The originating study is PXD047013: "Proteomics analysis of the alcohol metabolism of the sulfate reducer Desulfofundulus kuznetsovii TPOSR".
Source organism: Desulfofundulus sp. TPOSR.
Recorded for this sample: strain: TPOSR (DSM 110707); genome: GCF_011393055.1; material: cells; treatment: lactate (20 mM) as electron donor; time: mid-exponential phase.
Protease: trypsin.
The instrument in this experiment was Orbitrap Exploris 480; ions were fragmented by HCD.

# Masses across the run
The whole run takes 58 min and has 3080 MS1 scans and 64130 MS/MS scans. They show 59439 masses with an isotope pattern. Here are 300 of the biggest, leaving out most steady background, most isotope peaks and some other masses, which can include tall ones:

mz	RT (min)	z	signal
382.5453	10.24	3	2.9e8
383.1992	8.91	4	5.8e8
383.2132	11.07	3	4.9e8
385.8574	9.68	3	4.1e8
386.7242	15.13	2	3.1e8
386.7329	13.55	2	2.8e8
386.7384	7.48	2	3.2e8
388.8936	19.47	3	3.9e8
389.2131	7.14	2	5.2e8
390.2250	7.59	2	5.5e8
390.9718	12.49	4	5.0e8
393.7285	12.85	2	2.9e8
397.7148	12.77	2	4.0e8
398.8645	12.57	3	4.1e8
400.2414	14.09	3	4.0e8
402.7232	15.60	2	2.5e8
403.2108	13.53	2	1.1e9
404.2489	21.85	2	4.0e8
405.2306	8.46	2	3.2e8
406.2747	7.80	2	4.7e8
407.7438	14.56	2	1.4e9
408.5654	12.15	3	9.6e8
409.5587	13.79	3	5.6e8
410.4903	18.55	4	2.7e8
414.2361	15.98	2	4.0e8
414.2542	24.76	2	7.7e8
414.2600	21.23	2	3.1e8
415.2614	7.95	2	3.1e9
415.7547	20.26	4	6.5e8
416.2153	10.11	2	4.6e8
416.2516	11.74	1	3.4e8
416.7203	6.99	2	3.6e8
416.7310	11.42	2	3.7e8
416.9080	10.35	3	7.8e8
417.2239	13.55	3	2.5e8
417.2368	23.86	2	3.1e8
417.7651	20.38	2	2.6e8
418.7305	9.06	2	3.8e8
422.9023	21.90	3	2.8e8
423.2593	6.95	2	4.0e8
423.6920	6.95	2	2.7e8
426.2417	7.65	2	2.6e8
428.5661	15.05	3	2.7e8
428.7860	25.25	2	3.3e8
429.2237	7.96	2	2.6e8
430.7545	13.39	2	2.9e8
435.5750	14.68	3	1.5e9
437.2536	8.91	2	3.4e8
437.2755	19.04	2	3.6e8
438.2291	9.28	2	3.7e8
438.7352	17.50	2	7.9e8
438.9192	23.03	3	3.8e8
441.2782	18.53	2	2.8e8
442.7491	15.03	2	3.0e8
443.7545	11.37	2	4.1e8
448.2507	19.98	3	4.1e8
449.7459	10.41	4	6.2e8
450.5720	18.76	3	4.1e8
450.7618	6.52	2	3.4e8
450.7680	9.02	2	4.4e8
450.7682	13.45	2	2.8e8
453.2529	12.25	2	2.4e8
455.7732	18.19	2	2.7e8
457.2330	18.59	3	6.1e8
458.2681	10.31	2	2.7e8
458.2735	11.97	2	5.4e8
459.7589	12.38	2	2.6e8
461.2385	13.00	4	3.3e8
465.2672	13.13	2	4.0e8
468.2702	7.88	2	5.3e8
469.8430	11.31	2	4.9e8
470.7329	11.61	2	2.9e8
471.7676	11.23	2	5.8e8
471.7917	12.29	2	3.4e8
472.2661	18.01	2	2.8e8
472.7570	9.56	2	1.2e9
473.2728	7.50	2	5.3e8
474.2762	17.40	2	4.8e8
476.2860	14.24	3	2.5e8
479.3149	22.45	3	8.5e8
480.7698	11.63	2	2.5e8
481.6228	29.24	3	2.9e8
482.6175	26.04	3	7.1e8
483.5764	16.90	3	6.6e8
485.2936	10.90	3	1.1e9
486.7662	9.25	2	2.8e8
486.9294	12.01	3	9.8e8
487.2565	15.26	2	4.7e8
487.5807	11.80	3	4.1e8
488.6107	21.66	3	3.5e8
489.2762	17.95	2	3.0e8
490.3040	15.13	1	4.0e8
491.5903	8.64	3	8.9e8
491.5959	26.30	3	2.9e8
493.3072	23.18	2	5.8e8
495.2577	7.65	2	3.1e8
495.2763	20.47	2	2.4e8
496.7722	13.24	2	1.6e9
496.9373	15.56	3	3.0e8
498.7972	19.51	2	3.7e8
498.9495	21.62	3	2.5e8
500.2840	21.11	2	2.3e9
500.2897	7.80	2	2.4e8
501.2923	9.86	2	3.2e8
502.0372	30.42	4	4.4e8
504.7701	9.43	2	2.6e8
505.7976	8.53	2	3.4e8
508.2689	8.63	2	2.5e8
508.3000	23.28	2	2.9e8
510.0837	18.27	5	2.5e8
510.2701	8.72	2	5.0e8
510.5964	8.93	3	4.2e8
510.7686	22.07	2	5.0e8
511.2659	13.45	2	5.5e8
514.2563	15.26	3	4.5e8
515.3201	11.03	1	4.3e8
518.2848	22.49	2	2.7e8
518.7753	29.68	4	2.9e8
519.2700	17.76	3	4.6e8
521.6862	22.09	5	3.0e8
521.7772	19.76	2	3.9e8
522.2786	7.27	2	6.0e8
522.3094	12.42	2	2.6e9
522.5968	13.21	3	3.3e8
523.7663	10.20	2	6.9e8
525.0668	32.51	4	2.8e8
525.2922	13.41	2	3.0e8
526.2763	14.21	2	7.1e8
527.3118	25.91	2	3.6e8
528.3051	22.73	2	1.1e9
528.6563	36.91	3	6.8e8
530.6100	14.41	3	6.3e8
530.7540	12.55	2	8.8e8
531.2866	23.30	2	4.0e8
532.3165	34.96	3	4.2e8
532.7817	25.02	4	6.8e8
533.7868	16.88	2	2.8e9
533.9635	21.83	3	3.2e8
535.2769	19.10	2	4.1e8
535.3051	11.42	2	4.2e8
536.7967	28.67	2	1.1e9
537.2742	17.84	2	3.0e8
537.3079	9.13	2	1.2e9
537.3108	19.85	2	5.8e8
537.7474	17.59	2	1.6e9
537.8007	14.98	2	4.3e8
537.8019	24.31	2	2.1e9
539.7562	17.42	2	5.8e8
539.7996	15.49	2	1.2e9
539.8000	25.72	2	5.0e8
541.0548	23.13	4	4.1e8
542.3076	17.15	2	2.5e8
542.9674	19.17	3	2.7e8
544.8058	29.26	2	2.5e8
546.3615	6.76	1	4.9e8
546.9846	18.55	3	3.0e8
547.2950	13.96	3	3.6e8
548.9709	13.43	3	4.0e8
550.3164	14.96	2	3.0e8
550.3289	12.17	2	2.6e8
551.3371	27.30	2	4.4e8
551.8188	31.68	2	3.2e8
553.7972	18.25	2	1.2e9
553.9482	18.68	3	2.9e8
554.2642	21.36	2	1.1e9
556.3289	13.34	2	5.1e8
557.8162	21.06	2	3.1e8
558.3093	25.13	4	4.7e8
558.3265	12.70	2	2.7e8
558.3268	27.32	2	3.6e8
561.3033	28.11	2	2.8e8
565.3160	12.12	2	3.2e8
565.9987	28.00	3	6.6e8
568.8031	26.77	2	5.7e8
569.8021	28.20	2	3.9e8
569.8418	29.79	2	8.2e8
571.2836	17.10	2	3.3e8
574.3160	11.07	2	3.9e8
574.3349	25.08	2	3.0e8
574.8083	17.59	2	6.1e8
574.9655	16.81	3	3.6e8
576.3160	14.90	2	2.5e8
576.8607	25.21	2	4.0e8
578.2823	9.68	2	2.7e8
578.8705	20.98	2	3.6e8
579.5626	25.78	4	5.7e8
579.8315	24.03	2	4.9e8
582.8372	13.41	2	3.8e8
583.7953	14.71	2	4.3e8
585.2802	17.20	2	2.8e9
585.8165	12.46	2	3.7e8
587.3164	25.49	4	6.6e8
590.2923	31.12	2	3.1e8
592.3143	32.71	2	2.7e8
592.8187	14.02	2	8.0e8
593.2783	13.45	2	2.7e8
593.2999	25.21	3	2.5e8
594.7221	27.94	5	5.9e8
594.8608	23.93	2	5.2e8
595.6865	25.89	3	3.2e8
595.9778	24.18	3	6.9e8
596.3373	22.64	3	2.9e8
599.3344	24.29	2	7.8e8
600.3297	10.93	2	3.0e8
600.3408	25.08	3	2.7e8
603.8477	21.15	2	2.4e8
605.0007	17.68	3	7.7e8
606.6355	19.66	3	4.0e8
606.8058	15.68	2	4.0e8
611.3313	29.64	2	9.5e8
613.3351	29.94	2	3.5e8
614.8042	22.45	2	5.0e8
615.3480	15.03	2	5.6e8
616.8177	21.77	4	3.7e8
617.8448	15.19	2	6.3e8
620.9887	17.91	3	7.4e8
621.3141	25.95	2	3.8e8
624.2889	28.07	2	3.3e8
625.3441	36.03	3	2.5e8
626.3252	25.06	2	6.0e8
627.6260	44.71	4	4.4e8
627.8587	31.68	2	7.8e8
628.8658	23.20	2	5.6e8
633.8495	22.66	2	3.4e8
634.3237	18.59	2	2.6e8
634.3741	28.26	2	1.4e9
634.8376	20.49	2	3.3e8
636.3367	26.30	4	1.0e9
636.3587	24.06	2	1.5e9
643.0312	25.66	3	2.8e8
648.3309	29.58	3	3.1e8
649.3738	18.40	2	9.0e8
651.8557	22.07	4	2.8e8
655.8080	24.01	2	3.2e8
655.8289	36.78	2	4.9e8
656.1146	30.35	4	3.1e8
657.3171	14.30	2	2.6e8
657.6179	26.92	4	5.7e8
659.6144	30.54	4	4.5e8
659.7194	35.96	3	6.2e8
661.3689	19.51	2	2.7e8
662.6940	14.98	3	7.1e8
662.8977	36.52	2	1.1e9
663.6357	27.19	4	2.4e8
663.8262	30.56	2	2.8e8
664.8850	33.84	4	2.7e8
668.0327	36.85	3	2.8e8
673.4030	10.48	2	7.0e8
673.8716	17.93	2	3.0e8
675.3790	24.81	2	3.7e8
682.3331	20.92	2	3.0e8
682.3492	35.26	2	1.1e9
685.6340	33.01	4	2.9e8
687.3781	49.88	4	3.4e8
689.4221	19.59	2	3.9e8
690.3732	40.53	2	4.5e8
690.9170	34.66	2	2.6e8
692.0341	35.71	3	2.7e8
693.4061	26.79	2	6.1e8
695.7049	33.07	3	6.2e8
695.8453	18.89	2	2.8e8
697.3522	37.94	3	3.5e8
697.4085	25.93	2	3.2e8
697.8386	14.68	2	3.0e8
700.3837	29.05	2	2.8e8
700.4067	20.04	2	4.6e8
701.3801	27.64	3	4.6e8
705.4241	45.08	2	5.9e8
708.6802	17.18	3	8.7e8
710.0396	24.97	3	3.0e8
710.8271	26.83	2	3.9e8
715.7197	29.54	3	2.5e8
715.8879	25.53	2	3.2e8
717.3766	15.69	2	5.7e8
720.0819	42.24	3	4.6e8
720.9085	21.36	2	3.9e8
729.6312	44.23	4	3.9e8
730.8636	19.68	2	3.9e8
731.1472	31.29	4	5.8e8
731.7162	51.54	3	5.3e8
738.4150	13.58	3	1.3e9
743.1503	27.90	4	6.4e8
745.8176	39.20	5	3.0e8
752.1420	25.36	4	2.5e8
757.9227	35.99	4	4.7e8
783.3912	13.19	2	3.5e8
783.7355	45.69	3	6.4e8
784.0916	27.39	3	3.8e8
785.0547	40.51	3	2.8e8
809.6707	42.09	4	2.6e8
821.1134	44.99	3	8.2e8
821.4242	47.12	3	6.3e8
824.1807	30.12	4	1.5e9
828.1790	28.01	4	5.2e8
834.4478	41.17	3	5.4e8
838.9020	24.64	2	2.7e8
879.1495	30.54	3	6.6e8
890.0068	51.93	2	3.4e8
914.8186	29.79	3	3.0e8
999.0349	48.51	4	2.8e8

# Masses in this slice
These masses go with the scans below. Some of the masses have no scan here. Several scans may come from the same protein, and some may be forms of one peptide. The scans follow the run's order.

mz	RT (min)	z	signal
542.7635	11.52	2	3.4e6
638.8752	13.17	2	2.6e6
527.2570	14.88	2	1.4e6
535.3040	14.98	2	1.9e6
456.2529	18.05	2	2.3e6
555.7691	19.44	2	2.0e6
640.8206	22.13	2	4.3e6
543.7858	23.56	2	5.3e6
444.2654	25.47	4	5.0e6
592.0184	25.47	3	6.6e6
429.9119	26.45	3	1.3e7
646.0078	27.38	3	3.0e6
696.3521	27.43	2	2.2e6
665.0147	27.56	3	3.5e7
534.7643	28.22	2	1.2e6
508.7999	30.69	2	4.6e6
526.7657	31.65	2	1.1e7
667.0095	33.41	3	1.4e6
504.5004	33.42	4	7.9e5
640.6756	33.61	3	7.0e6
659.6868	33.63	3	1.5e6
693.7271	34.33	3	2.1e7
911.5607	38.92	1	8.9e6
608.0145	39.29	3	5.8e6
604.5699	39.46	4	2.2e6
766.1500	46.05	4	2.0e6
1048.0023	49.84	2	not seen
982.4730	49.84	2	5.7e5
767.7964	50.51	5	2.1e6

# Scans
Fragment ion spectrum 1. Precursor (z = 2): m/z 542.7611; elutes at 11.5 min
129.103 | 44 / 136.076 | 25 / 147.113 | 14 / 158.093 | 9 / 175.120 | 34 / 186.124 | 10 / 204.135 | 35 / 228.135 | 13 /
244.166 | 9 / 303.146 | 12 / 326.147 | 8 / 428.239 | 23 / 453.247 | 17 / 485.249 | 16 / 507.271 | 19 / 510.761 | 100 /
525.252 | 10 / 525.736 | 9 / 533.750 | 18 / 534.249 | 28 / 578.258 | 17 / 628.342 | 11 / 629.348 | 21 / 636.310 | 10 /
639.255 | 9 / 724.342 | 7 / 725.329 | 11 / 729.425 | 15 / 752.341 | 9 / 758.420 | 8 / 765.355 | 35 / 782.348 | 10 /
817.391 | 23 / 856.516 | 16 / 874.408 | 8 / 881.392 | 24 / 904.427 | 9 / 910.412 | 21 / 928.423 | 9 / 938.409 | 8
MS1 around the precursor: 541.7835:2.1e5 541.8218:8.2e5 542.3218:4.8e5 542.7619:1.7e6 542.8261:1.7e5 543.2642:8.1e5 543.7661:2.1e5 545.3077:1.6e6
ID: YREEFGQR
Match confidence: highly likely
Source protein: Transcriptional regulator, PadR family (SAMN02745219_02394, A0A1M6IQ05, Desulfofundulus thermosubterraneus)
Peak annotations: 765.355 y6; 175.120 y1; 534.249 parent-NH3++; 136.076 imm. Y; 910.412 b7; 507.271 y4; 578.258 b4; 303.146 b2-NH3; 725.329 b5; 636.310 y5; 782.348 b6; 904.427 y7-NH3; 158.093 y1-NH3

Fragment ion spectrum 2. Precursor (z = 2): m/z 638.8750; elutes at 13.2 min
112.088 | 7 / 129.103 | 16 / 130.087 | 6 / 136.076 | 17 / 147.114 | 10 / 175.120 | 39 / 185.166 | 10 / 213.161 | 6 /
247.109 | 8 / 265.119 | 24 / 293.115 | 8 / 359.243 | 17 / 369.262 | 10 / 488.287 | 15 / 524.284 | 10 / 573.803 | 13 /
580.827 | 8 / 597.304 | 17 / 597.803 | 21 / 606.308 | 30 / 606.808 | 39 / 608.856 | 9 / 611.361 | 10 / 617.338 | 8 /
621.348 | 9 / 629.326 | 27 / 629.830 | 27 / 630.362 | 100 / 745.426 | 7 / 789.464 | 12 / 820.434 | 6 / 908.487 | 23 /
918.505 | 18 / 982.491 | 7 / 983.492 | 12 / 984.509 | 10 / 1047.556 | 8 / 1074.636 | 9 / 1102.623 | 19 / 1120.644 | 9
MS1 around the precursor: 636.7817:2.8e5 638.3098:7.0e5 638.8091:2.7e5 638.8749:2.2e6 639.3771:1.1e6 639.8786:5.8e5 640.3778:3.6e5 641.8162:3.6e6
ID: VLRYKEELAR
Match confidence: almost certain
Source protein: N5-carboxyaminoimidazole ribonucleotide mutase (purE, A0A1M6IVV6, Desulfofundulus thermosubterraneus)
Peak annotations: 630.362 parent-NH3++; 175.120 y1; 908.487 y7; 1102.623 b9; 918.505 b7; 136.076 imm. Y; 359.243 y3; 488.287 y4; 789.464 b6; 369.262 b3; 524.284 y8-NH3++; 185.166 a2; 1074.636 a9; 1047.556 y8-NH3; 617.338 y5; 580.827 y9-NH3++; 112.088 imm. R-NH3; 745.426 y6; 213.161 b2

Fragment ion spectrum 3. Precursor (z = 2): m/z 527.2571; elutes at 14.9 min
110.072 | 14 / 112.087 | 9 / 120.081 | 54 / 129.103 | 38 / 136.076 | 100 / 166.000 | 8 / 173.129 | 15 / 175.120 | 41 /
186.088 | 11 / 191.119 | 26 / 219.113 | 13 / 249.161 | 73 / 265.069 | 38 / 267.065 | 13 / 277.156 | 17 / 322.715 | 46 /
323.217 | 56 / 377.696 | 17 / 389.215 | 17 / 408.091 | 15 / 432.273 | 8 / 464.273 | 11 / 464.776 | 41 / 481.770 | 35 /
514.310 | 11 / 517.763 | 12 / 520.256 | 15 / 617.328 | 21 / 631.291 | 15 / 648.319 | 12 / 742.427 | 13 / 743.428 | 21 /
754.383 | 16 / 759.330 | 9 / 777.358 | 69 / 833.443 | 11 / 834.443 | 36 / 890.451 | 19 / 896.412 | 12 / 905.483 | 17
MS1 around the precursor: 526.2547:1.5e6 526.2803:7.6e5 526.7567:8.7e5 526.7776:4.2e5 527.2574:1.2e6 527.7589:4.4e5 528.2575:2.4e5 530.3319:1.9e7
ID: YLEQMGGAKG
Match confidence: almost certain
Source protein: N5-carboxyaminoimidazole ribonucleotide mutase (purE, A0A1M6IVV6, Desulfofundulus thermosubterraneus)
Peak annotations: 136.076 imm. Y; 249.161 a2; 777.358 y8; 890.451 y9; 277.156 b2; 389.215 y5; 520.256 y6; 631.291 y7-NH3; 648.319 y7; 186.088 GGA internal

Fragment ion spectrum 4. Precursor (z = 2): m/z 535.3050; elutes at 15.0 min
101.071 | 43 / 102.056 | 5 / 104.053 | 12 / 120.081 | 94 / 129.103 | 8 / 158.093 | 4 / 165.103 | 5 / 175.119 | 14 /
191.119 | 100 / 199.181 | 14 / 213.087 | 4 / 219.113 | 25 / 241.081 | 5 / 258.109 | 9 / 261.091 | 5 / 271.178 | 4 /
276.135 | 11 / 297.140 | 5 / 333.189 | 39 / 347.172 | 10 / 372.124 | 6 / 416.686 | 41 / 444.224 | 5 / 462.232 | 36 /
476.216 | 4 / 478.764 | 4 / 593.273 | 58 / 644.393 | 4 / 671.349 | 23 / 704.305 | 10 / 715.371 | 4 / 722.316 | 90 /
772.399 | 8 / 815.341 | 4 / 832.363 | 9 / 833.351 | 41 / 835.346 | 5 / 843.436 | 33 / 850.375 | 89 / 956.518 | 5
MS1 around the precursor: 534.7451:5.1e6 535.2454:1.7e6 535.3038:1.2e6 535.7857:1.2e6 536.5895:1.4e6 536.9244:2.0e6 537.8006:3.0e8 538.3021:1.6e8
ID: IIGATNPEVR
Match confidence: more likely than not
Other possibilities: LLAGDAPEKR, less likely
Different peptides fit this precursor.
Source protein: N5-carboxyaminoimidazole ribonucleotide mutase (purE, A0A1M6IVV6, Desulfofundulus thermosubterraneus), if the peptide is right
Peak annotations under the best match: 843.436 y8; 175.119 y1; 199.181 a2; 956.518 y9; 102.056 imm. E; 478.764 y9++; 715.371 y6; 158.093 y1-NH3

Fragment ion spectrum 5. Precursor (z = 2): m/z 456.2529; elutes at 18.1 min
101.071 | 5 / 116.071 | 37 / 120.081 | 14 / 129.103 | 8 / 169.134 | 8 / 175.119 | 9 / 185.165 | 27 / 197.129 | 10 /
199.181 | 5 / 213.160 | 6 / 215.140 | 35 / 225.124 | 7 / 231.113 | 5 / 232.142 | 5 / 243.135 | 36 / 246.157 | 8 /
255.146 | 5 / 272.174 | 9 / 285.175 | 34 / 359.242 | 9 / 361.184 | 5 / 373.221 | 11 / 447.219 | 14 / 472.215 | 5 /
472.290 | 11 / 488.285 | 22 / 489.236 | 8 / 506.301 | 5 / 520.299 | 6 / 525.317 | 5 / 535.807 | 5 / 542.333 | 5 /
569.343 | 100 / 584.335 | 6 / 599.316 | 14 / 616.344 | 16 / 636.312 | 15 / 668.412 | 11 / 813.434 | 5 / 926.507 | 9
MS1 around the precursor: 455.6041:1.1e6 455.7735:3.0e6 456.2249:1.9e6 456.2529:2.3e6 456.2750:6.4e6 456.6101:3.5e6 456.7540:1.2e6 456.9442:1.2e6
ID: LEYFLAR
Match confidence: highly likely
Source protein: Transcriptional regulator, PadR family (SAMN02745219_02394, A0A1M6IQ05, Desulfofundulus thermosubterraneus)
Peak annotations: 243.135 b2; 215.140 a2; 120.081 imm. F; 359.242 y3; 175.119 y1; 246.157 y2; 225.124 b2-H2O

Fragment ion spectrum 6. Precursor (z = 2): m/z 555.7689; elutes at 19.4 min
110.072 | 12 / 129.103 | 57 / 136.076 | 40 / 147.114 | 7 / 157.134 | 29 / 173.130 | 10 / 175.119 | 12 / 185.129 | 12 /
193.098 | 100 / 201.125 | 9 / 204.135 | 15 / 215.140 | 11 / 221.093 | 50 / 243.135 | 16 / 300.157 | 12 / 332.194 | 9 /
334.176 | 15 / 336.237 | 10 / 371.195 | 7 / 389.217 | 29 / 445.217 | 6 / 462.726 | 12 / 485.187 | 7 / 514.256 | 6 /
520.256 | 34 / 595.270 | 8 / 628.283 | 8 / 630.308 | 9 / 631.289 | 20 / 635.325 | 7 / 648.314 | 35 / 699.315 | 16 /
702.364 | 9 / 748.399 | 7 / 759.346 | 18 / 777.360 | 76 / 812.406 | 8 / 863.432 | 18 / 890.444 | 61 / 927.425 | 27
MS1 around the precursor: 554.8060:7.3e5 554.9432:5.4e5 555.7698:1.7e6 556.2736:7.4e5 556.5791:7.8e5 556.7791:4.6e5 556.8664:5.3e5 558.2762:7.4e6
Against scan 3, this peptide measures about 57.02 Da heavier. The peaks in common include that scan's y5, y6, y7, y8 and y9. Shifted by that mass: that scan's b2 to 334.176 (b3 here).
ID: GYLEQMGGAKG
Match confidence: almost certain
Source protein: N5-carboxyaminoimidazole ribonucleotide mutase (purE, A0A1M6IVV6, Desulfofundulus thermosubterraneus)
Peak annotations: 193.098 a2; 777.360 y8; 890.444 y9; 221.093 b2; 136.076 imm. Y; 648.314 y7; 520.256 y6; 389.217 y5; 631.289 y7-NH3; 759.346 y8-H2O; 243.135 LE internal; 204.135 y2; 334.176 b3; 215.140 LE-CO internal; 332.194 y4; 371.195 LEQ internal

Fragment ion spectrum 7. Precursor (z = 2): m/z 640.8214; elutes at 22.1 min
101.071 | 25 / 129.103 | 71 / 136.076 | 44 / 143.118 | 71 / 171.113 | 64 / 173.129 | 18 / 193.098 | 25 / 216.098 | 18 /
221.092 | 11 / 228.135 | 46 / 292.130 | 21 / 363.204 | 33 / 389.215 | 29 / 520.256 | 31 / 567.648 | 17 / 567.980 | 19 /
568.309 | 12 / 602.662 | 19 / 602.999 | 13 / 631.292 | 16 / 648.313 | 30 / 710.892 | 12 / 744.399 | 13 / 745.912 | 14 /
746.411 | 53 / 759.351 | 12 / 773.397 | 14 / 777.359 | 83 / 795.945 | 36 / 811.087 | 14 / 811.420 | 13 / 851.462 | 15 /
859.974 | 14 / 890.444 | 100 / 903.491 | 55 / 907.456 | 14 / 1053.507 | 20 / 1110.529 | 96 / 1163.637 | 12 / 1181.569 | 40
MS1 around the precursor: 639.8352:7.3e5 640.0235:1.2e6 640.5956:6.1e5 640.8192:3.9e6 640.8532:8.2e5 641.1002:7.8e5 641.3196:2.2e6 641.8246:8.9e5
Against scan 6, the neutral mass is about 170.11 Da heavier. Shared peaks include that scan's y5, y6, y7, y8 and y9.
ID: VAGYLEQMGGAKG
Match confidence: almost certain
Source protein: N5-carboxyaminoimidazole ribonucleotide mutase (purE, A0A1M6IVV6, Desulfofundulus thermosubterraneus)
Peak annotations: 890.444 y9; 1110.529 y11; 777.359 y8; 143.118 a2; 171.113 b2; 228.135 b3; 136.076 imm. Y; 1181.569 y12; 520.256 y6; 648.313 y7; 389.215 y5; 101.071 imm. Q; 193.098 GY-CO internal; 292.130 AGY internal; 1053.507 y10; 631.292 y7-NH3; 759.351 y8-H2O; 221.092 GY internal

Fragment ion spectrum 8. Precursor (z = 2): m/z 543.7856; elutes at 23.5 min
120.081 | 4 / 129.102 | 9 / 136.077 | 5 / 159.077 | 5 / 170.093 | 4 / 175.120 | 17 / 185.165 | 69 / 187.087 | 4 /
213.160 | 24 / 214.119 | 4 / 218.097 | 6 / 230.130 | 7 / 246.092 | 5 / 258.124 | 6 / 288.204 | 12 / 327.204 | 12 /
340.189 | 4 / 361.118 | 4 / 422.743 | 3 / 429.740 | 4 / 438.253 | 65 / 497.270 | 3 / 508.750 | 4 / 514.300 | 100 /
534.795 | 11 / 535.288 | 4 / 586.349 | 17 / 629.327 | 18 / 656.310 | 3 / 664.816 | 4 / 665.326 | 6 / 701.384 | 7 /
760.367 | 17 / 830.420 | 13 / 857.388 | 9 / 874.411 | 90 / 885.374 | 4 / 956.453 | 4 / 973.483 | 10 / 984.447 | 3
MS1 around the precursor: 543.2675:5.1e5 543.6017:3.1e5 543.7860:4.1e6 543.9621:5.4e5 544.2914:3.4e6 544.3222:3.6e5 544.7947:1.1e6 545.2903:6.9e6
ID: no peptide assigned

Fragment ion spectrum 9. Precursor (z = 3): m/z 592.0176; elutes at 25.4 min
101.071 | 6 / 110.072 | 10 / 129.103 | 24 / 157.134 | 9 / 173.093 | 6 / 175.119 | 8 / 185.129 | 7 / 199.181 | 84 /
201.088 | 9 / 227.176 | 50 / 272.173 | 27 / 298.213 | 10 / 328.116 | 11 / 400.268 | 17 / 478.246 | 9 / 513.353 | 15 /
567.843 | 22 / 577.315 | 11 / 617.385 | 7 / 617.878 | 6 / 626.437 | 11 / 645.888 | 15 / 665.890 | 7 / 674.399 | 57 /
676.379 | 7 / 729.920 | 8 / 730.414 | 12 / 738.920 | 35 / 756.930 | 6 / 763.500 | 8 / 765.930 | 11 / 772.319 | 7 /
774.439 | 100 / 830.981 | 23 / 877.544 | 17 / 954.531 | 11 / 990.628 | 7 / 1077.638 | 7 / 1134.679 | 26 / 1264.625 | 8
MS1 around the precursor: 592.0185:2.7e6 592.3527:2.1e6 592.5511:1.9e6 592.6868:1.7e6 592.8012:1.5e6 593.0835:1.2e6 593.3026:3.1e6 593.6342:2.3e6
ID: ILAEGGVGSINHLLKPR
Match confidence: almost certain
Source protein: 5'-methylthioadenosine phosphorylase (SAMN02745219_00938, A0A1M6DJF8, Desulfofundulus thermosubterraneus)
Peak annotations: 774.439 y15++; 199.181 a2; 674.399 y13++; 227.176 b2; 738.920 y14++; 272.173 y2; 1134.679 y10; 830.981 y16++; 567.843 y10++; 877.544 y7; 400.268 y3; 513.353 y4; 645.888 y12++; 730.414 y14-NH3++; 626.437 y5; 765.930 y15-NH3++; 298.213 b3; 110.072 imm. H; 201.088 AE internal; 157.134 LA-CO internal; 175.119 y1; 729.920 y14-H2O++; 763.500 y6; 185.129 LA internal; 990.628 y8; 665.890 y13-NH3++; 173.093 AE-CO internal
Probable co-eluting peptide: AKEYMDKGELVPDDVVVGM[+15.9949]VR, charge 4, m/z 592.30; its peaks: 478.246 y4; 577.315 y5; 676.379 y6; 1264.625 b11

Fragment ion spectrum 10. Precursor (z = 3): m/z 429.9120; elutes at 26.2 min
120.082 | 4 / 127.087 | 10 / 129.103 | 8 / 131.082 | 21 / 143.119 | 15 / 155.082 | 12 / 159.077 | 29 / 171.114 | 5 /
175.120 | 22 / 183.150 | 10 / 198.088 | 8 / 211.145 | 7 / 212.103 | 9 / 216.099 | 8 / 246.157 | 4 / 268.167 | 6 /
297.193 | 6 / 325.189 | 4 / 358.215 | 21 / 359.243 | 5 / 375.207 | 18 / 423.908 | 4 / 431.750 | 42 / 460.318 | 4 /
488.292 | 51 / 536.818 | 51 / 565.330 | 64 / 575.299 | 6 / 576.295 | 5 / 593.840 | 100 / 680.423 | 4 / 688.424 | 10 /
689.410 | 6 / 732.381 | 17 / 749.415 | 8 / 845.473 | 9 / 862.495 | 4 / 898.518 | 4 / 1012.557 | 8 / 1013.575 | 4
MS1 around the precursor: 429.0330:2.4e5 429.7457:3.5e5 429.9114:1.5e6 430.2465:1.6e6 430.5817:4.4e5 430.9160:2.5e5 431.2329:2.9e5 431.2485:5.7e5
ID: TGGPLIGVFRDR
Match confidence: almost certain
Source protein: Cobyrinate a,c-diamide synthase (cbiA, A0A1M6DAQ9, Desulfofundulus thermosubterraneus)
Peak annotations: 593.840 y11++; 565.330 y10++; 488.292 y8++; 536.818 y9++; 431.750 y7++; 159.077 b2; 175.120 y1; 358.215 y9+++; 131.082 a2; 375.207 y6++; 732.381 y6-NH3; 143.119 IG-CO internal; 155.082 GP internal; 183.150 PL-CO internal; 127.087 GP-CO internal; 212.103 GGP internal; 845.473 y7-NH3; 216.099 b3; 198.088 b3-H2O; 749.415 y6; 211.145 PL internal; 268.167 GPL internal; 171.114 IG internal; 576.295 y4-NH3; 423.908 parent-H2O+++; 862.495 y7; 325.189 GGPL internal; 120.082 imm. F

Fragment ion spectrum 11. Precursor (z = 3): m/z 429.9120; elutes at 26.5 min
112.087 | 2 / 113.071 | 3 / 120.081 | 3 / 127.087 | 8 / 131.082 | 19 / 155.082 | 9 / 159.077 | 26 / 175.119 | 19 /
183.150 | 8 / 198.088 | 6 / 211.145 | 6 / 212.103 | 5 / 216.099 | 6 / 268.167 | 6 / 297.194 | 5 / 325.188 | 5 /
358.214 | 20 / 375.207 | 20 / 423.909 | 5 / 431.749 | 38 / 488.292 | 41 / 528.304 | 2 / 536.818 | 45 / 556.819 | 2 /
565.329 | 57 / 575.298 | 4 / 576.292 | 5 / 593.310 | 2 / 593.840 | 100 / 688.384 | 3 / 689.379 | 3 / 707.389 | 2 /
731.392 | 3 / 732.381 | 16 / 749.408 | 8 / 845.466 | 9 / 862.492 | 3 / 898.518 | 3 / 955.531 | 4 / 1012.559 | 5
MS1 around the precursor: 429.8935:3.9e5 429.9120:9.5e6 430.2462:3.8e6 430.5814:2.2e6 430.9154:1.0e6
Same precursor as scan 10 and at about the same time. The peaks in common include that scan's y6++, y7, y7++, y8++, y9++, y9+++, y10++ and y11++.
ID: TGGPLIGVFRDR
Match confidence: almost certain
Source protein: Cobyrinate a,c-diamide synthase (cbiA, A0A1M6DAQ9, Desulfofundulus thermosubterraneus)
Peak annotations: 593.840 y11++; 565.329 y10++; 536.818 y9++; 488.292 y8++; 431.749 y7++; 159.077 b2; 358.214 y9+++; 375.207 y6++; 131.082 a2; 175.119 y1; 732.381 y6-NH3; 845.466 y7-NH3; 155.082 GP internal; 127.087 GP-CO internal; 749.408 y6; 183.150 PL-CO internal; 268.167 GPL internal; 198.088 b3-H2O; 216.099 b3; 211.145 PL internal; 212.103 GGP internal; 423.909 parent-H2O+++; 576.292 y4-NH3; 325.188 GGPL internal; 862.492 y7; 731.392 y6-H2O; 120.081 imm. F; 556.819 y10-NH3++; 528.304 y9-NH3++; 112.087 imm. R-NH3

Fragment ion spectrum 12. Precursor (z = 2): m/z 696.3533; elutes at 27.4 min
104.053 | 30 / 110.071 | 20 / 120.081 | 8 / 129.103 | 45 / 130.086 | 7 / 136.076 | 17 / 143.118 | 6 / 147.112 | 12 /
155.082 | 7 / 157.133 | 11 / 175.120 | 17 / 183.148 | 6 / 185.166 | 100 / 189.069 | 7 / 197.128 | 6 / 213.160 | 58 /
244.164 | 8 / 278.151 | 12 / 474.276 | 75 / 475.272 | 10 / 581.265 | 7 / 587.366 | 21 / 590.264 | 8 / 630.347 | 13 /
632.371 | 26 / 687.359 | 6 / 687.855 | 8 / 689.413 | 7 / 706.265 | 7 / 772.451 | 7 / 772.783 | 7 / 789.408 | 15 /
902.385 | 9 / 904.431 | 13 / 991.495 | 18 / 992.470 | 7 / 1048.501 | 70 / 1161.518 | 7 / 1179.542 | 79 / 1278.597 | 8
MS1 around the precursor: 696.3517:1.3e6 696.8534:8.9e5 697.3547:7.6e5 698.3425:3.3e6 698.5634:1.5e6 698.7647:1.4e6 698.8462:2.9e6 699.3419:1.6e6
ID: IVMGSDSDLPVMK
Match confidence: almost certain
Source protein: N5-carboxyaminoimidazole ribonucleotide mutase (purE, A0A1M6IVV6, Desulfofundulus thermosubterraneus)
Peak annotations: 185.166 a2; 1179.542 y11; 474.276 y4; 1048.501 y10; 213.160 b2; 129.103 y1-H2O; 104.053 imm. M; 587.366 y5; 991.495 y9; 789.408 y7; 904.431 y8; 278.151 y2; 147.112 y1; 1278.597 y12; 590.264 y11++; 581.265 y11-H2O++; 1161.518 y11-H2O; 189.069 MG internal; 130.086 y1-NH3; 197.128 PV internal

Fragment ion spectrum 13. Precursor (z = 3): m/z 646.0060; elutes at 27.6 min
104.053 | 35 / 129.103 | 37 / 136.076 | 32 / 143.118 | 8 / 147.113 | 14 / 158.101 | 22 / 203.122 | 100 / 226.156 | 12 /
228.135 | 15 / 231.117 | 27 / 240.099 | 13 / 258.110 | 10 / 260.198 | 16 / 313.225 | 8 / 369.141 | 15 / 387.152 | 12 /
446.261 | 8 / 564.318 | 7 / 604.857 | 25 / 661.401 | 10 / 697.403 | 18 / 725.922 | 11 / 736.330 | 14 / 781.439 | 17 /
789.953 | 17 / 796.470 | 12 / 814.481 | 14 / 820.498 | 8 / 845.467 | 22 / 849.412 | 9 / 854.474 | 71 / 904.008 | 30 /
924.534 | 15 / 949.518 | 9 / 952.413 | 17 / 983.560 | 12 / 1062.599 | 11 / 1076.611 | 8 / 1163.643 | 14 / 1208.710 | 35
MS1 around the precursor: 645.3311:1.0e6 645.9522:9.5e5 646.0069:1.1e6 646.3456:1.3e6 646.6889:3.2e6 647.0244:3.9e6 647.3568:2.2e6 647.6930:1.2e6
ID: RLQELGVAGYLEQM[+15.9949]GGAK
Match confidence: highly likely
Source protein: N5-carboxyaminoimidazole ribonucleotide mutase (purE, A0A1M6IVV6, Desulfofundulus thermosubterraneus)
Peak annotations: 129.103 y1-H2O; 104.053 imm. M; 136.076 imm. Y; 697.403 b6; 924.534 b9; 736.330 y7; 147.113 y1; 796.470 b7; 849.412 y8

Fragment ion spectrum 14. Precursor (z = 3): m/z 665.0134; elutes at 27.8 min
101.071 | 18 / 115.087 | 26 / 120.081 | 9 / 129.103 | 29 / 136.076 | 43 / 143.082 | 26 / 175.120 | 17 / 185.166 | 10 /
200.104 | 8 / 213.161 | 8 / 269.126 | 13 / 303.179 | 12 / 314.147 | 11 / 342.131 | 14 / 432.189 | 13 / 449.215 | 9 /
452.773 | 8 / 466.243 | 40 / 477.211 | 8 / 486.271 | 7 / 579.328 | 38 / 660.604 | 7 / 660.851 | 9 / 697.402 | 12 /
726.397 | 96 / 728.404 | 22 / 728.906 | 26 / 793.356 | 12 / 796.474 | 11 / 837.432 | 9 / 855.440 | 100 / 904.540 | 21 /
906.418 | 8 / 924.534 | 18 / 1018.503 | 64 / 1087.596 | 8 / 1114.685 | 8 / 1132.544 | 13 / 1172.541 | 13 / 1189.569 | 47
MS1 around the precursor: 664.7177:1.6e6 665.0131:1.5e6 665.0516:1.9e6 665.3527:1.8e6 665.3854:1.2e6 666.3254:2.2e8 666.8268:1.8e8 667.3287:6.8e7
Compared with scan 13, the neutral mass is about 57.02 Da heavier. The peaks in common include scan 13's b6, b7 and b9. Moved by the same mass: scan 13's y7 to 793.356 (y8 here).
ID: RLQELGVAGYLEQM[+15.9949]GGAKG
Match confidence: highly likely
Source protein: N5-carboxyaminoimidazole ribonucleotide mutase (purE, A0A1M6IVV6, Desulfofundulus thermosubterraneus)
Peak annotations: 136.076 imm. Y; 924.534 b9; 101.071 imm. Q; 697.402 b6; 793.356 y8; 796.474 b7; 1087.596 b10

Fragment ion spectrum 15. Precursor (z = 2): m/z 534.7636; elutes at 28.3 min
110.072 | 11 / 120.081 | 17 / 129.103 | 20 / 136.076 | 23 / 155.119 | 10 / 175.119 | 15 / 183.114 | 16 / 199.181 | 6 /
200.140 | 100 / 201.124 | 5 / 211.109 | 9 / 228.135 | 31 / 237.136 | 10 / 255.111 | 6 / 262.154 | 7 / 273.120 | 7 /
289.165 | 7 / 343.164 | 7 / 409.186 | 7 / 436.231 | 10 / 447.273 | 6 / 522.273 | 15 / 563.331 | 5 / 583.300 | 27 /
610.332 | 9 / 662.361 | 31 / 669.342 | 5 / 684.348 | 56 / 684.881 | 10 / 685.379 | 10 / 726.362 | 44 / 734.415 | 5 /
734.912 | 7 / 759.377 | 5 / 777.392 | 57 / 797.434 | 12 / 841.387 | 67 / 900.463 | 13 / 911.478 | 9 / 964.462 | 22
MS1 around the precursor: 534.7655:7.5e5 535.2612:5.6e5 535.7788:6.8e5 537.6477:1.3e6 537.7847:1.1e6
ID: NLDGFLM[+15.9949]SR
Match confidence: almost certain
Source protein: Cobyrinate a,c-diamide synthase (cbiA, A0A1M6DAQ9, Desulfofundulus thermosubterraneus)
Peak annotations: 200.140 a2; 841.387 y7; 777.392 y7-CH4SO; 726.362 y6; 662.361 y6-CH4SO; 228.135 b2; 120.081 imm. F; 522.273 y4; 175.119 y1; 211.109 b2-NH3; 409.186 y3; 262.154 y2; 343.164 b3; 669.342 y5

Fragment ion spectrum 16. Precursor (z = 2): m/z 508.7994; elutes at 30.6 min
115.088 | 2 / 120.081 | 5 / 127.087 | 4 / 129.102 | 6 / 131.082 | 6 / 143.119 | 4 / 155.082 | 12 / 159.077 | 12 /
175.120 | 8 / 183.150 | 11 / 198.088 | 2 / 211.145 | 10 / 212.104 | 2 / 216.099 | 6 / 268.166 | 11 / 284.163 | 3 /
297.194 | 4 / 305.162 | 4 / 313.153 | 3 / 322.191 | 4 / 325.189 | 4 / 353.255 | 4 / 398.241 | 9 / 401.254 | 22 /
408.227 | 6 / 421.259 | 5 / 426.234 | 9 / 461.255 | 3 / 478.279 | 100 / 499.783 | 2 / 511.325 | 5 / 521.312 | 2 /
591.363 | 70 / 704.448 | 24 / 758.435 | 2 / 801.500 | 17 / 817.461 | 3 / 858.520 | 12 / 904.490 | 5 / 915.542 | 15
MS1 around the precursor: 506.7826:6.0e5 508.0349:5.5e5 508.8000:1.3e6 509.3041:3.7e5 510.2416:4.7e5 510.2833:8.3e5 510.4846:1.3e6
Against scan 10, this peptide measures about 271.13 Da lighter. The peaks in common include scan 10's b2, b3 and y1. Shifted by that mass, divided by the ion's charge: that scan's y6 to 478.279 (y4 here), y7 to 591.363 (y5 here), y9++ to 401.254 (y7++ here).
ID: TGGPLIGVFR
Match confidence: almost certain
Source protein: Cobyrinate a,c-diamide synthase (cbiA, A0A1M6DAQ9, Desulfofundulus thermosubterraneus)
Peak annotations: 478.279 y4; 591.363 y5; 704.448 y6; 401.254 y7++; 801.500 y7; 915.542 y9; 858.520 y8; 159.077 b2; 155.082 GP internal; 183.150 PL-CO internal; 268.166 GPL internal; 211.145 PL internal; 426.234 b5; 398.241 a5; 175.120 y1; 131.082 a2; 216.099 b3; 408.227 b5-H2O; 421.259 y3; 120.081 imm. F; 127.087 GP-CO internal; 322.191 y2; 305.162 y2-NH3; 325.189 GGPL internal; 461.255 y4-NH3; 313.153 b4; 198.088 b3-H2O; 212.104 GGP internal; 521.312 b6-H2O

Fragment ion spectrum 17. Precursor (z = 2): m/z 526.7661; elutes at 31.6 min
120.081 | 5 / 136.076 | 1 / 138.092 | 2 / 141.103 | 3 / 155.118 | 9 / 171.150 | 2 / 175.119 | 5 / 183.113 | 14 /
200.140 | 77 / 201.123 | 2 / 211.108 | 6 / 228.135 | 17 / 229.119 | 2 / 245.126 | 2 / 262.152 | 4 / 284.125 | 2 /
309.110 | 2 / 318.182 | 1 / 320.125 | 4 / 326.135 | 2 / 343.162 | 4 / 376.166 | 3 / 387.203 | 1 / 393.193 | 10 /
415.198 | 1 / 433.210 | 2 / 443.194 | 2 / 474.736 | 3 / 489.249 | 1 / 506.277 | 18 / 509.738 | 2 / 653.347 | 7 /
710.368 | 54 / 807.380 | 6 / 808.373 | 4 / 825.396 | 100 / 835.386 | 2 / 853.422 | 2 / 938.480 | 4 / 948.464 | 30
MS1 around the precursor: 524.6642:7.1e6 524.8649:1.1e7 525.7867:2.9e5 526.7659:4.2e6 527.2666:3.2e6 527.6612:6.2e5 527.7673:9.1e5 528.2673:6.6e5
Relative to scan 15, this peptide measures about 15.99 Da lighter. Shared peaks include scan 15's b2, b3, y1 and y2. Shifted by that mass: that scan's y3 to 393.193, y4 to 506.277, y5 to 653.347, y6 to 710.368, y7 to 825.396.
ID: NLDGFLMSR
Match confidence: almost certain
Source protein: Cobyrinate a,c-diamide synthase (cbiA, A0A1M6DAQ9, Desulfofundulus thermosubterraneus)
Peak annotations: 825.396 y7; 200.140 a2; 710.368 y6; 506.277 y4; 228.135 b2; 393.193 y3; 653.347 y5; 211.108 b2-NH3; 807.380 y7-H2O; 175.119 y1; 120.081 imm. F; 262.152 y2; 320.125 DGF internal; 938.480 y8; 808.373 y7-NH3; 343.162 b3; 376.166 y3-NH3; 326.135 b3-NH3; 201.123 LD-CO internal; 245.126 y2-NH3; 433.210 LDGF internal; 229.119 LD internal; 489.249 y4-NH3; 318.182 GFL internal

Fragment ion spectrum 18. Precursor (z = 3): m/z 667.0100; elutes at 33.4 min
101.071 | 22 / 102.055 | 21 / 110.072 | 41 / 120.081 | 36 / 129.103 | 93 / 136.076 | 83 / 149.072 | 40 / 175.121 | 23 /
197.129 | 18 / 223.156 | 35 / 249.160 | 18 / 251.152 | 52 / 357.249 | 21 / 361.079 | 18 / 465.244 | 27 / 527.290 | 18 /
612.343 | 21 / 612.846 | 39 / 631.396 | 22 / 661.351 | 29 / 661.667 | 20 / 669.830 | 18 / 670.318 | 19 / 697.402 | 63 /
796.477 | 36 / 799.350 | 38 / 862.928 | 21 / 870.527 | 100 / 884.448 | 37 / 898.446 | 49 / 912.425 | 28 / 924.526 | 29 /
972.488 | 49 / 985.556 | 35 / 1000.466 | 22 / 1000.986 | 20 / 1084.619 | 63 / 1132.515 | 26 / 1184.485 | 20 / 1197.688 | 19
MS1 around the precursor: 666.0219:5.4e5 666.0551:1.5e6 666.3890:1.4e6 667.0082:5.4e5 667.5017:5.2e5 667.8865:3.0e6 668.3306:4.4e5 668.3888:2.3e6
Against scan 14, the neutral mass is about 5.99 Da heavier. Recurring here: scan 14's b6, b7 and b9. Moved by the same mass: scan 14's y8 to 799.350.
ID: RLQELGVAGYLEQMGGAKG and a sodium ion in place of a proton (+21.982 Da), position not fixed by the fragments
Match confidence: highly likely
Source protein: N5-carboxyaminoimidazole ribonucleotide mutase (purE, A0A1M6IVV6, Desulfofundulus thermosubterraneus)
Peak annotations: 136.076 imm. Y; 697.402 b6; 898.446 b17++; 799.350 y8; 796.477 b7; 924.526 b9; 912.425 y9; 1132.515 y11; 101.071 imm. Q; 102.055 imm. E; 862.928 b16++; 527.290 b4

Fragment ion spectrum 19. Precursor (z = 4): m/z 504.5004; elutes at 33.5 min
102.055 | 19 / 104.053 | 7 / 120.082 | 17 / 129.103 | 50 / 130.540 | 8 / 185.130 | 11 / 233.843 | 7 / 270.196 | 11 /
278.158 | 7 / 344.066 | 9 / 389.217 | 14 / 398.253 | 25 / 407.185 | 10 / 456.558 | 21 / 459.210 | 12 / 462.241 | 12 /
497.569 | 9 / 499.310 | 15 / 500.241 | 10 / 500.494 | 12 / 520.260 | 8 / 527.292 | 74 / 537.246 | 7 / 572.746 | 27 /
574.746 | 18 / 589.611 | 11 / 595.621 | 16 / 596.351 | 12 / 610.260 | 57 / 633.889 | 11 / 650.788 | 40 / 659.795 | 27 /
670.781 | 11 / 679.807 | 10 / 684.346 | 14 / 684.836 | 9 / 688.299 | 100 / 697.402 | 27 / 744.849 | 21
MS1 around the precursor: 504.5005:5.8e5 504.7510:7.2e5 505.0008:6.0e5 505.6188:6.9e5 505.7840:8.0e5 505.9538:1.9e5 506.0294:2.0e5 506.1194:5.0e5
ID: RLQELGVAGYLEQMGGAKG with a calcium ion in place of two protons (+37.947 Da) (unlocalised)
Match confidence: highly likely
Source protein: N5-carboxyaminoimidazole ribonucleotide mutase (purE, A0A1M6IVV6, Desulfofundulus thermosubterraneus)
Peak annotations: 688.299 y14++; 527.292 b4; 610.260 y12++; 650.788 y13-H2O++; 659.795 y13++; 697.402 b6; 398.253 b3; 744.849 y15++; 102.055 imm. E; 574.746 y11++; 389.217 y5; 684.346 b12++; 500.494 parent-NH3++++ M+1; 270.196 b2; 500.241 parent-NH3++++; 520.260 y6; 104.053 imm. M

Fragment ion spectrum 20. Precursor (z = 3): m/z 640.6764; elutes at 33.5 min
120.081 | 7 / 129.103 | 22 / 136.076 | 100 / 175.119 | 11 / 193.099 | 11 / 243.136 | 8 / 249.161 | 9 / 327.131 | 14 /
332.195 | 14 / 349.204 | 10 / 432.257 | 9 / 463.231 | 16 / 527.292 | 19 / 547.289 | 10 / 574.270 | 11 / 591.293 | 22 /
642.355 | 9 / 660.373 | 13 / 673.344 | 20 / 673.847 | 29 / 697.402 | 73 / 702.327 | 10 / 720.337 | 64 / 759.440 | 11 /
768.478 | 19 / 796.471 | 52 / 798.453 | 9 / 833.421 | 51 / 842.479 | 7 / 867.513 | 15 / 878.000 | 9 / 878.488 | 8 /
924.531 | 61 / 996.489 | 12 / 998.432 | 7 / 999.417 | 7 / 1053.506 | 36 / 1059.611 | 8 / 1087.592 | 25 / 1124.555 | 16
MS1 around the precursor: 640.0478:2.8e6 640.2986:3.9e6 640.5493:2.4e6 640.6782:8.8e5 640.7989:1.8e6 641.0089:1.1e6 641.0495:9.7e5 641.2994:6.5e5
Compared with scan 13, the neutral mass is about 15.99 Da lighter. Shared peaks include scan 13's b6, b7 and b9. Shifted by that mass: that scan's y7 to 720.337, y8 to 833.421.
ID: RLQELGVAGYLEQMGGAK
Match confidence: almost certain
Source protein: N5-carboxyaminoimidazole ribonucleotide mutase (purE, A0A1M6IVV6, Desulfofundulus thermosubterraneus)
Peak annotations: 136.076 imm. Y; 697.402 b6; 720.337 y7; 924.531 b9; 796.471 b7; 833.421 y8; 1053.506 y10; 1087.592 b10; 591.293 y6; 129.103 y1-H2O; 768.478 a7; 527.292 b4; 463.231 y5; 1124.555 y11; 867.513 b8; 332.195 y4; 996.489 y9; 574.270 y6-NH3; 349.204 b6++; 702.327 y7-H2O; 243.136 EL internal

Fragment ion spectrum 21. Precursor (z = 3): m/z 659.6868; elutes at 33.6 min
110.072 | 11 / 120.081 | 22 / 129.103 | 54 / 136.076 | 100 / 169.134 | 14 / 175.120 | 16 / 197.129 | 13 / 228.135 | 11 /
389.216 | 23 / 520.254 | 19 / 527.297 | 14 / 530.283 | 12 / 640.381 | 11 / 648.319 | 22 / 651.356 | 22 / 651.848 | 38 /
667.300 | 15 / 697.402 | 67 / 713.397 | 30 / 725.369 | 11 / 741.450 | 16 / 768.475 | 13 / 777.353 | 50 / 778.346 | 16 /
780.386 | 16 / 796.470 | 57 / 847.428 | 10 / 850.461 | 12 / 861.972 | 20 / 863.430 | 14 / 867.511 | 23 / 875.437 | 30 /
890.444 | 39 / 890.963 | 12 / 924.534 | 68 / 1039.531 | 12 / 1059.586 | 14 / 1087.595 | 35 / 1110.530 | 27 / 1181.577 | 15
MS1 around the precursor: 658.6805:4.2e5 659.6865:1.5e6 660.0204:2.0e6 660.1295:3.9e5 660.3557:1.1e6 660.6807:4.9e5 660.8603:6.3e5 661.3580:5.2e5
Against scan 14, the neutral mass is about 15.98 Da lighter. Recurring here: scan 14's b6, b7, b9 and b10.
ID: RLQELGVAGYLEQMGGAKG
Match confidence: highly likely
Source protein: N5-carboxyaminoimidazole ribonucleotide mutase (purE, A0A1M6IVV6, Desulfofundulus thermosubterraneus)
Peak annotations: 136.076 imm. Y; 924.534 b9; 697.402 b6; 796.470 b7; 777.353 y8; 890.444 y9; 1087.595 b10; 1110.530 y11; 389.216 y5; 867.511 b8; 648.319 y7; 520.254 y6; 1181.577 y12; 527.297 b4; 768.475 a7; 228.135 GVA internal; 640.381 b5

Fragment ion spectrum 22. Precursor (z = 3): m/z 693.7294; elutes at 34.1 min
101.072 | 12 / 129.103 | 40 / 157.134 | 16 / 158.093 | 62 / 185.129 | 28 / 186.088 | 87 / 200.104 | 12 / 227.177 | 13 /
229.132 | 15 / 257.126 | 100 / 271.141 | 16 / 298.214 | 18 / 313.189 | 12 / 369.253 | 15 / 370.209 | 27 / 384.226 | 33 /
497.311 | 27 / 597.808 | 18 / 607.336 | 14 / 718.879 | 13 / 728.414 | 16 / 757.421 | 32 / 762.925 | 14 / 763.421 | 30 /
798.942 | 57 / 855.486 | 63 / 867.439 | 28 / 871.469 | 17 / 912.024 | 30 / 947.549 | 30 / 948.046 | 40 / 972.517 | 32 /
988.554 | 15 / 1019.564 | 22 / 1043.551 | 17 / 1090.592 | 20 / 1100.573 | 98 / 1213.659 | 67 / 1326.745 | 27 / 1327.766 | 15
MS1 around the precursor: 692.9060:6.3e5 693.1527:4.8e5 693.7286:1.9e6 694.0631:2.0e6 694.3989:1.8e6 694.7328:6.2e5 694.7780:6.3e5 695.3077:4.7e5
ID: NAAILAAQIIGATNPEVREK
Match confidence: almost certain
Source protein: N5-carboxyaminoimidazole ribonucleotide mutase (purE, A0A1M6IVV6, Desulfofundulus thermosubterraneus)
Peak annotations: 257.126 b3; 1100.573 y10; 186.088 b2; 1213.659 y11; 855.486 y16++; 158.093 a2; 798.942 y15++; 129.103 y1-H2O; 948.046 y18++ M+1; 384.226 LAAQ internal; 972.517 y8; 757.421 y6; 947.549 y18++; 763.421 y14++; 912.024 y17++; 185.129 AI internal; 1326.745 y12; 370.209 b4; 298.214 AIL internal; 1043.551 y9; 871.469 y7; 271.141 AAQ internal; 157.134 AI-CO internal; 229.132 a3; 369.253 AAIL internal; 607.336 y11++; 227.177 IL internal; 313.189 AQI internal; 200.104 AQ internal; 101.072 imm. Q

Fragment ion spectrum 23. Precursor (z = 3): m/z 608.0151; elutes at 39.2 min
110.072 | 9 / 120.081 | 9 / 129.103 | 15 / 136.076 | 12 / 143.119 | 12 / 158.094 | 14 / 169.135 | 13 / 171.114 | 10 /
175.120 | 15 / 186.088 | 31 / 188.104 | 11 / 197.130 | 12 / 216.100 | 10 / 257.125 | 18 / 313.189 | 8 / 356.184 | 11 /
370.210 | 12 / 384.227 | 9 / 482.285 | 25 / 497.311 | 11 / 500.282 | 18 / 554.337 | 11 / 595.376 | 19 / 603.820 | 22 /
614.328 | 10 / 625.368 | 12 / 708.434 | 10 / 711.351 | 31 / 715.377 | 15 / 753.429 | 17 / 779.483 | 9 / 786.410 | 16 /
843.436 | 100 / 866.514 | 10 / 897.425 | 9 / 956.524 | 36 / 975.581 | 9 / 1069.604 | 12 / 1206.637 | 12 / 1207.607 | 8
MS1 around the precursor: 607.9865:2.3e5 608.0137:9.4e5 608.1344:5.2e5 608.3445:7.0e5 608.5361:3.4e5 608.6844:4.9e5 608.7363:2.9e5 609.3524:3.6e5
Against scan 22, this peptide measures about 257.14 Da lighter. Shared peaks include scan 22's b2, b3 and b4. Shifted by that mass: scan 22's y6 to 500.282 (y4 here), y7 to 614.328 (y5 here), y8 to 715.377 (y6 here), y9 to 786.410 (y7 here), y10 to 843.436 (y8 here).
ID: NAAILAAQIIGATNPEVR
Match confidence: almost certain
Source protein: N5-carboxyaminoimidazole ribonucleotide mutase (purE, A0A1M6IVV6, Desulfofundulus thermosubterraneus)
Peak annotations: 843.436 y8; 956.524 y9; 186.088 b2; 257.125 b3; 500.282 y4; 753.429 b8; 786.410 y7; 715.377 y6; 175.120 y1; 158.094 a2; 1069.604 y10; 143.119 IG-CO internal; 370.210 b4; 625.368 b7; 188.104 TN-CO internal; 554.337 b6; 216.100 TN internal; 614.328 y5; 866.514 b9; 171.114 IG internal; 384.227 LAAQ internal; 313.189 AQI internal

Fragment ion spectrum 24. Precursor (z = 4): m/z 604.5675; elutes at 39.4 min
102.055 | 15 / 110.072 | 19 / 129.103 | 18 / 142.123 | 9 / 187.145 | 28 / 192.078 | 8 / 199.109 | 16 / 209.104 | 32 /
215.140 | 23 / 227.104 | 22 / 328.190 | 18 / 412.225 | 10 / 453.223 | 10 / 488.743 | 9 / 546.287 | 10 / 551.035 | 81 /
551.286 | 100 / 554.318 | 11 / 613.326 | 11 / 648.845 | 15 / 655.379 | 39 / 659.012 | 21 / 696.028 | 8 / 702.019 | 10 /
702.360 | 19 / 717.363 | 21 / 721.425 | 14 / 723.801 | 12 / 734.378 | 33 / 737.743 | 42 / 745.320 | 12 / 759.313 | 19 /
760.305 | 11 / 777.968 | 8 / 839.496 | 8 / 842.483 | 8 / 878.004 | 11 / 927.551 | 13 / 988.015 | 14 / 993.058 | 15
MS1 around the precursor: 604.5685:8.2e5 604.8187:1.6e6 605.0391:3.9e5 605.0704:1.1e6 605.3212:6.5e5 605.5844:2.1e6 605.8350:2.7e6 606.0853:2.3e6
ID: LTPEGEELLHAWAEAITHNKR
Match confidence: highly likely
Source protein: Transcriptional regulator, PadR family (SAMN02745219_02394, A0A1M6IQ05, Desulfofundulus thermosubterraneus)
Peak annotations: 551.286 b10-H2O++; 551.035 y19++++; 734.378 y19+++; 209.104 HA internal; 187.145 a2; 215.140 b2; 227.104 PE internal; 659.012 y17+++; 702.360 y18+++ M+1; 110.072 imm. H; 328.190 y5++; 199.109 TP internal; 102.055 imm. E; 648.845 y11++; 988.015 y17++; 554.318 y4; 613.326 y10++; 702.019 y18+++; 839.496 y7

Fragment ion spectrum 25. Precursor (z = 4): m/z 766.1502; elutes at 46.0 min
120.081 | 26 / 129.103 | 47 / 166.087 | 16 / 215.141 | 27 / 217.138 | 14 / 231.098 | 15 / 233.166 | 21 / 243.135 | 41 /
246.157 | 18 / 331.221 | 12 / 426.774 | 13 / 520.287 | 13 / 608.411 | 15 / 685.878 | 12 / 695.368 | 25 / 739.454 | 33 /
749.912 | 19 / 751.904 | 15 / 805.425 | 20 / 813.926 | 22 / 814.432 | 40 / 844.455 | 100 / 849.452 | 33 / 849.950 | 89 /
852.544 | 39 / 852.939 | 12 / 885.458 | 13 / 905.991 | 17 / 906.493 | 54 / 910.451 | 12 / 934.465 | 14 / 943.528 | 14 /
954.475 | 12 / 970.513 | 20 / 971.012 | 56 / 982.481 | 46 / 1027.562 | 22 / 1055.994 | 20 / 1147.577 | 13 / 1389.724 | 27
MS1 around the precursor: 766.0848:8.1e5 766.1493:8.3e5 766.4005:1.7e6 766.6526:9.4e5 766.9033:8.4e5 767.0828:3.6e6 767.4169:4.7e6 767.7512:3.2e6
ID: unidentified

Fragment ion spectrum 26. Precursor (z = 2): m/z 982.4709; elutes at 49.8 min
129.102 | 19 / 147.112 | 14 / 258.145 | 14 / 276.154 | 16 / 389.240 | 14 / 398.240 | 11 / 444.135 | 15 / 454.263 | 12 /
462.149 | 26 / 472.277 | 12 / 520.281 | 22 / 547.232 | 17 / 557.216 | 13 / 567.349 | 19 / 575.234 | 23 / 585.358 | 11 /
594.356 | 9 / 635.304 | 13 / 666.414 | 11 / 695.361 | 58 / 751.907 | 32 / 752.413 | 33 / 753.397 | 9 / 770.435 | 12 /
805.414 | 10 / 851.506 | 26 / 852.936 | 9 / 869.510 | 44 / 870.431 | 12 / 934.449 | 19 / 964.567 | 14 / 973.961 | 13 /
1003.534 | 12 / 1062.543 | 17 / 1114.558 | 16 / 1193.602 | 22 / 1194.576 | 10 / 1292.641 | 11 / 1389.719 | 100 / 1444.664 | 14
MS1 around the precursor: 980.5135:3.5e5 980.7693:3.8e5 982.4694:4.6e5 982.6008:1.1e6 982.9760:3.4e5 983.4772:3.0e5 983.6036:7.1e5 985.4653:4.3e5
ID: GSDSDLPVMKEAVDMLEK
Match confidence: almost certain
Source protein: N5-carboxyaminoimidazole ribonucleotide mutase (purE, A0A1M6IVV6, Desulfofundulus thermosubterraneus)
Peak annotations: 1389.719 y12; 695.361 y12++; 752.413 y13++ M+1; 751.907 y13++; 462.149 b5; 575.234 b6; 1193.602 y10; 520.281 y4; 934.449 y8; 129.102 y1-H2O; 1062.543 y9; 276.154 y2; 444.135 b5-H2O; 147.112 y1; 389.240 y3; 1444.664 b14; 258.145 y2-H2O; 557.216 b6-H2O; 635.304 y5; 973.961 parent-NH3++; 1292.641 y11; 805.414 y7; 852.936 y15++

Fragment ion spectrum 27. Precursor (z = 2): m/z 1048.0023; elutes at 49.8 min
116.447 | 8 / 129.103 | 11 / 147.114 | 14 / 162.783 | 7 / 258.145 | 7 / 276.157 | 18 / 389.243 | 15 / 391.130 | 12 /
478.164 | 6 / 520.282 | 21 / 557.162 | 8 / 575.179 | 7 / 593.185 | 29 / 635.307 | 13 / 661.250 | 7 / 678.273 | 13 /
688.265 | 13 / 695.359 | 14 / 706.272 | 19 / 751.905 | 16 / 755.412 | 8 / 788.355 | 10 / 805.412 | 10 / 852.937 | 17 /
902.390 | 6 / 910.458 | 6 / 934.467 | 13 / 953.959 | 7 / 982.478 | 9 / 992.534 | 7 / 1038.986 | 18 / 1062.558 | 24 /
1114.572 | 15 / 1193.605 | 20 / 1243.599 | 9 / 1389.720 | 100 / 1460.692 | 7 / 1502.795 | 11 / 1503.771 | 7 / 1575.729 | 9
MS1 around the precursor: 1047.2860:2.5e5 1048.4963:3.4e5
Relative to scan 26, this peptide measures about 131.06 Da heavier. The peaks in common include that scan's y7, y8, y9, y10, y12, y12++, y13++ and y15++. Moved by the same mass: scan 26's b14 to 1575.729 (b15 here).
ID: MGSDSDLPVMKEAVDMLEK
Match confidence: almost certain
Source protein: N5-carboxyaminoimidazole ribonucleotide mutase (purE, A0A1M6IVV6, Desulfofundulus thermosubterraneus)
Peak annotations: 1389.720 y12; 593.185 b6; 1062.558 y9; 520.282 y4; 1193.605 y10; 706.272 b7; 276.157 y2; 1038.986 parent-H2O++; 852.937 y15++; 751.905 y13++; 389.243 y3; 147.114 y1; 695.359 y12++; 688.265 b7-H2O; 635.307 y5; 934.467 y8; 391.130 b4; 1502.795 y13; 129.103 y1-H2O; 788.355 b15++; 805.412 y7; 982.478 y18++; 1575.729 b15; 575.179 b6-H2O; 1460.692 b14; 953.959 y17++; 258.145 y2-H2O; 478.164 b5; 910.458 y16++; 902.390 b9

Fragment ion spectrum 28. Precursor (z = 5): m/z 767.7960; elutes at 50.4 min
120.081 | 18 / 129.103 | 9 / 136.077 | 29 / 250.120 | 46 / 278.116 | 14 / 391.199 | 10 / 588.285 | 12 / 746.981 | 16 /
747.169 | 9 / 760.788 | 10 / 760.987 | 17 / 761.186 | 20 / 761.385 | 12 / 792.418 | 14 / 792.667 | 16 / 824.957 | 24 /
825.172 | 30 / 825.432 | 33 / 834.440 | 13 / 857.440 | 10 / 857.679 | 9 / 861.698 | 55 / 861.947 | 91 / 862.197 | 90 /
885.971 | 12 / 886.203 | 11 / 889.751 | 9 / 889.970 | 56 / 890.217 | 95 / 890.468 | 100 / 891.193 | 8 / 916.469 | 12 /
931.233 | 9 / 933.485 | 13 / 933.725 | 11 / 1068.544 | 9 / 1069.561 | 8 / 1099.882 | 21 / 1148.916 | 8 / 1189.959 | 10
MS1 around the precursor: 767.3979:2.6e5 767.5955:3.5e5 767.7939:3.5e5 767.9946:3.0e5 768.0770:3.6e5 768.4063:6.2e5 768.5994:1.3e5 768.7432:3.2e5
ID: no reliable match

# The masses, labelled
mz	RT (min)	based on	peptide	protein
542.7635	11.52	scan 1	YREEFGQR	Transcriptional regulator, PadR family (A0A1M6IQ05)
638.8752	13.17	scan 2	VLRYKEELAR	purE
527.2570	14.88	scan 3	YLEQMGGAKG	purE
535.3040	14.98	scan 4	IIGATNPEVR (uncertain)	purE, if the peptide is right
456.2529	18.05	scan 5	LEYFLAR	Transcriptional regulator, PadR family (A0A1M6IQ05)
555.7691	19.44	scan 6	GYLEQMGGAKG	purE
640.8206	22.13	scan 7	VAGYLEQMGGAKG	purE
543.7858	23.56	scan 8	unlabelled	-
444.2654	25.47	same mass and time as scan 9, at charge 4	ILAEGGVGSINHLLKPR	5'-methylthioadenosine phosphorylase (A0A1M6DJF8)
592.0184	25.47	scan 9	ILAEGGVGSINHLLKPR	5'-methylthioadenosine phosphorylase (A0A1M6DJF8)
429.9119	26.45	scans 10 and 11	TGGPLIGVFRDR	cbiA
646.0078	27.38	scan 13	RLQELGVAGYLEQM[+15.9949]GGAK	purE
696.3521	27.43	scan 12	IVMGSDSDLPVMK	purE
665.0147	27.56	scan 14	RLQELGVAGYLEQM[+15.9949]GGAKG	purE
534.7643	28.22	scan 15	NLDGFLM[+15.9949]SR	cbiA
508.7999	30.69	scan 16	TGGPLIGVFR	cbiA
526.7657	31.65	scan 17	NLDGFLMSR	cbiA
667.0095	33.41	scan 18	RLQELGVAGYLEQMGGAKG, carrying a sodium ion in place of a proton (+21.982 Da) at an undetermined site	purE
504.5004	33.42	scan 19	RLQELGVAGYLEQMGGAKG with a calcium ion in place of two protons (+37.947 Da); the site is not settled	purE
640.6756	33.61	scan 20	RLQELGVAGYLEQMGGAK	purE
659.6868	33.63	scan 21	RLQELGVAGYLEQMGGAKG	purE
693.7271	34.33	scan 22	NAAILAAQIIGATNPEVREK	purE
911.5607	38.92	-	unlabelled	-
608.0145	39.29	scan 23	NAAILAAQIIGATNPEVR	purE
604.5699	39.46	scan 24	LTPEGEELLHAWAEAITHNKR	Transcriptional regulator, PadR family (A0A1M6IQ05)
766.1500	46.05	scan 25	unlabelled	-
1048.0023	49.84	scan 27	MGSDSDLPVMKEAVDMLEK	purE
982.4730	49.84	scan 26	GSDSDLPVMKEAVDMLEK	purE
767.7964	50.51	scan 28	unlabelled	-

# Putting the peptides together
- Scans 1, 5 and 24: 3 peptides of Transcriptional regulator, PadR family (SAMN02745219_02394, A0A1M6IQ05, Desulfofundulus thermosubterraneus). These scans cover residues 93-113 and 115-129 of its 129 residues.
- Scans 2, 3, 6, 7, 12, 13, 14, 18, 19, 20, 21, 22, 23, 26 and 27: 11 peptides of N5-carboxyaminoimidazole ribonucleotide mutase (purE, A0A1M6IVV6, Desulfofundulus thermosubterraneus). These scans cover residues 8-28, 122-151 and 159-177 of its 177 residues. Scan 4 may belong here too.
- Scans 10, 11, 15, 16 and 17: 3 peptides of Cobyrinate a,c-diamide synthase (cbiA, A0A1M6DAQ9, Desulfofundulus thermosubterraneus). These scans cover residues 64-72 and 252-263 of its 469 residues.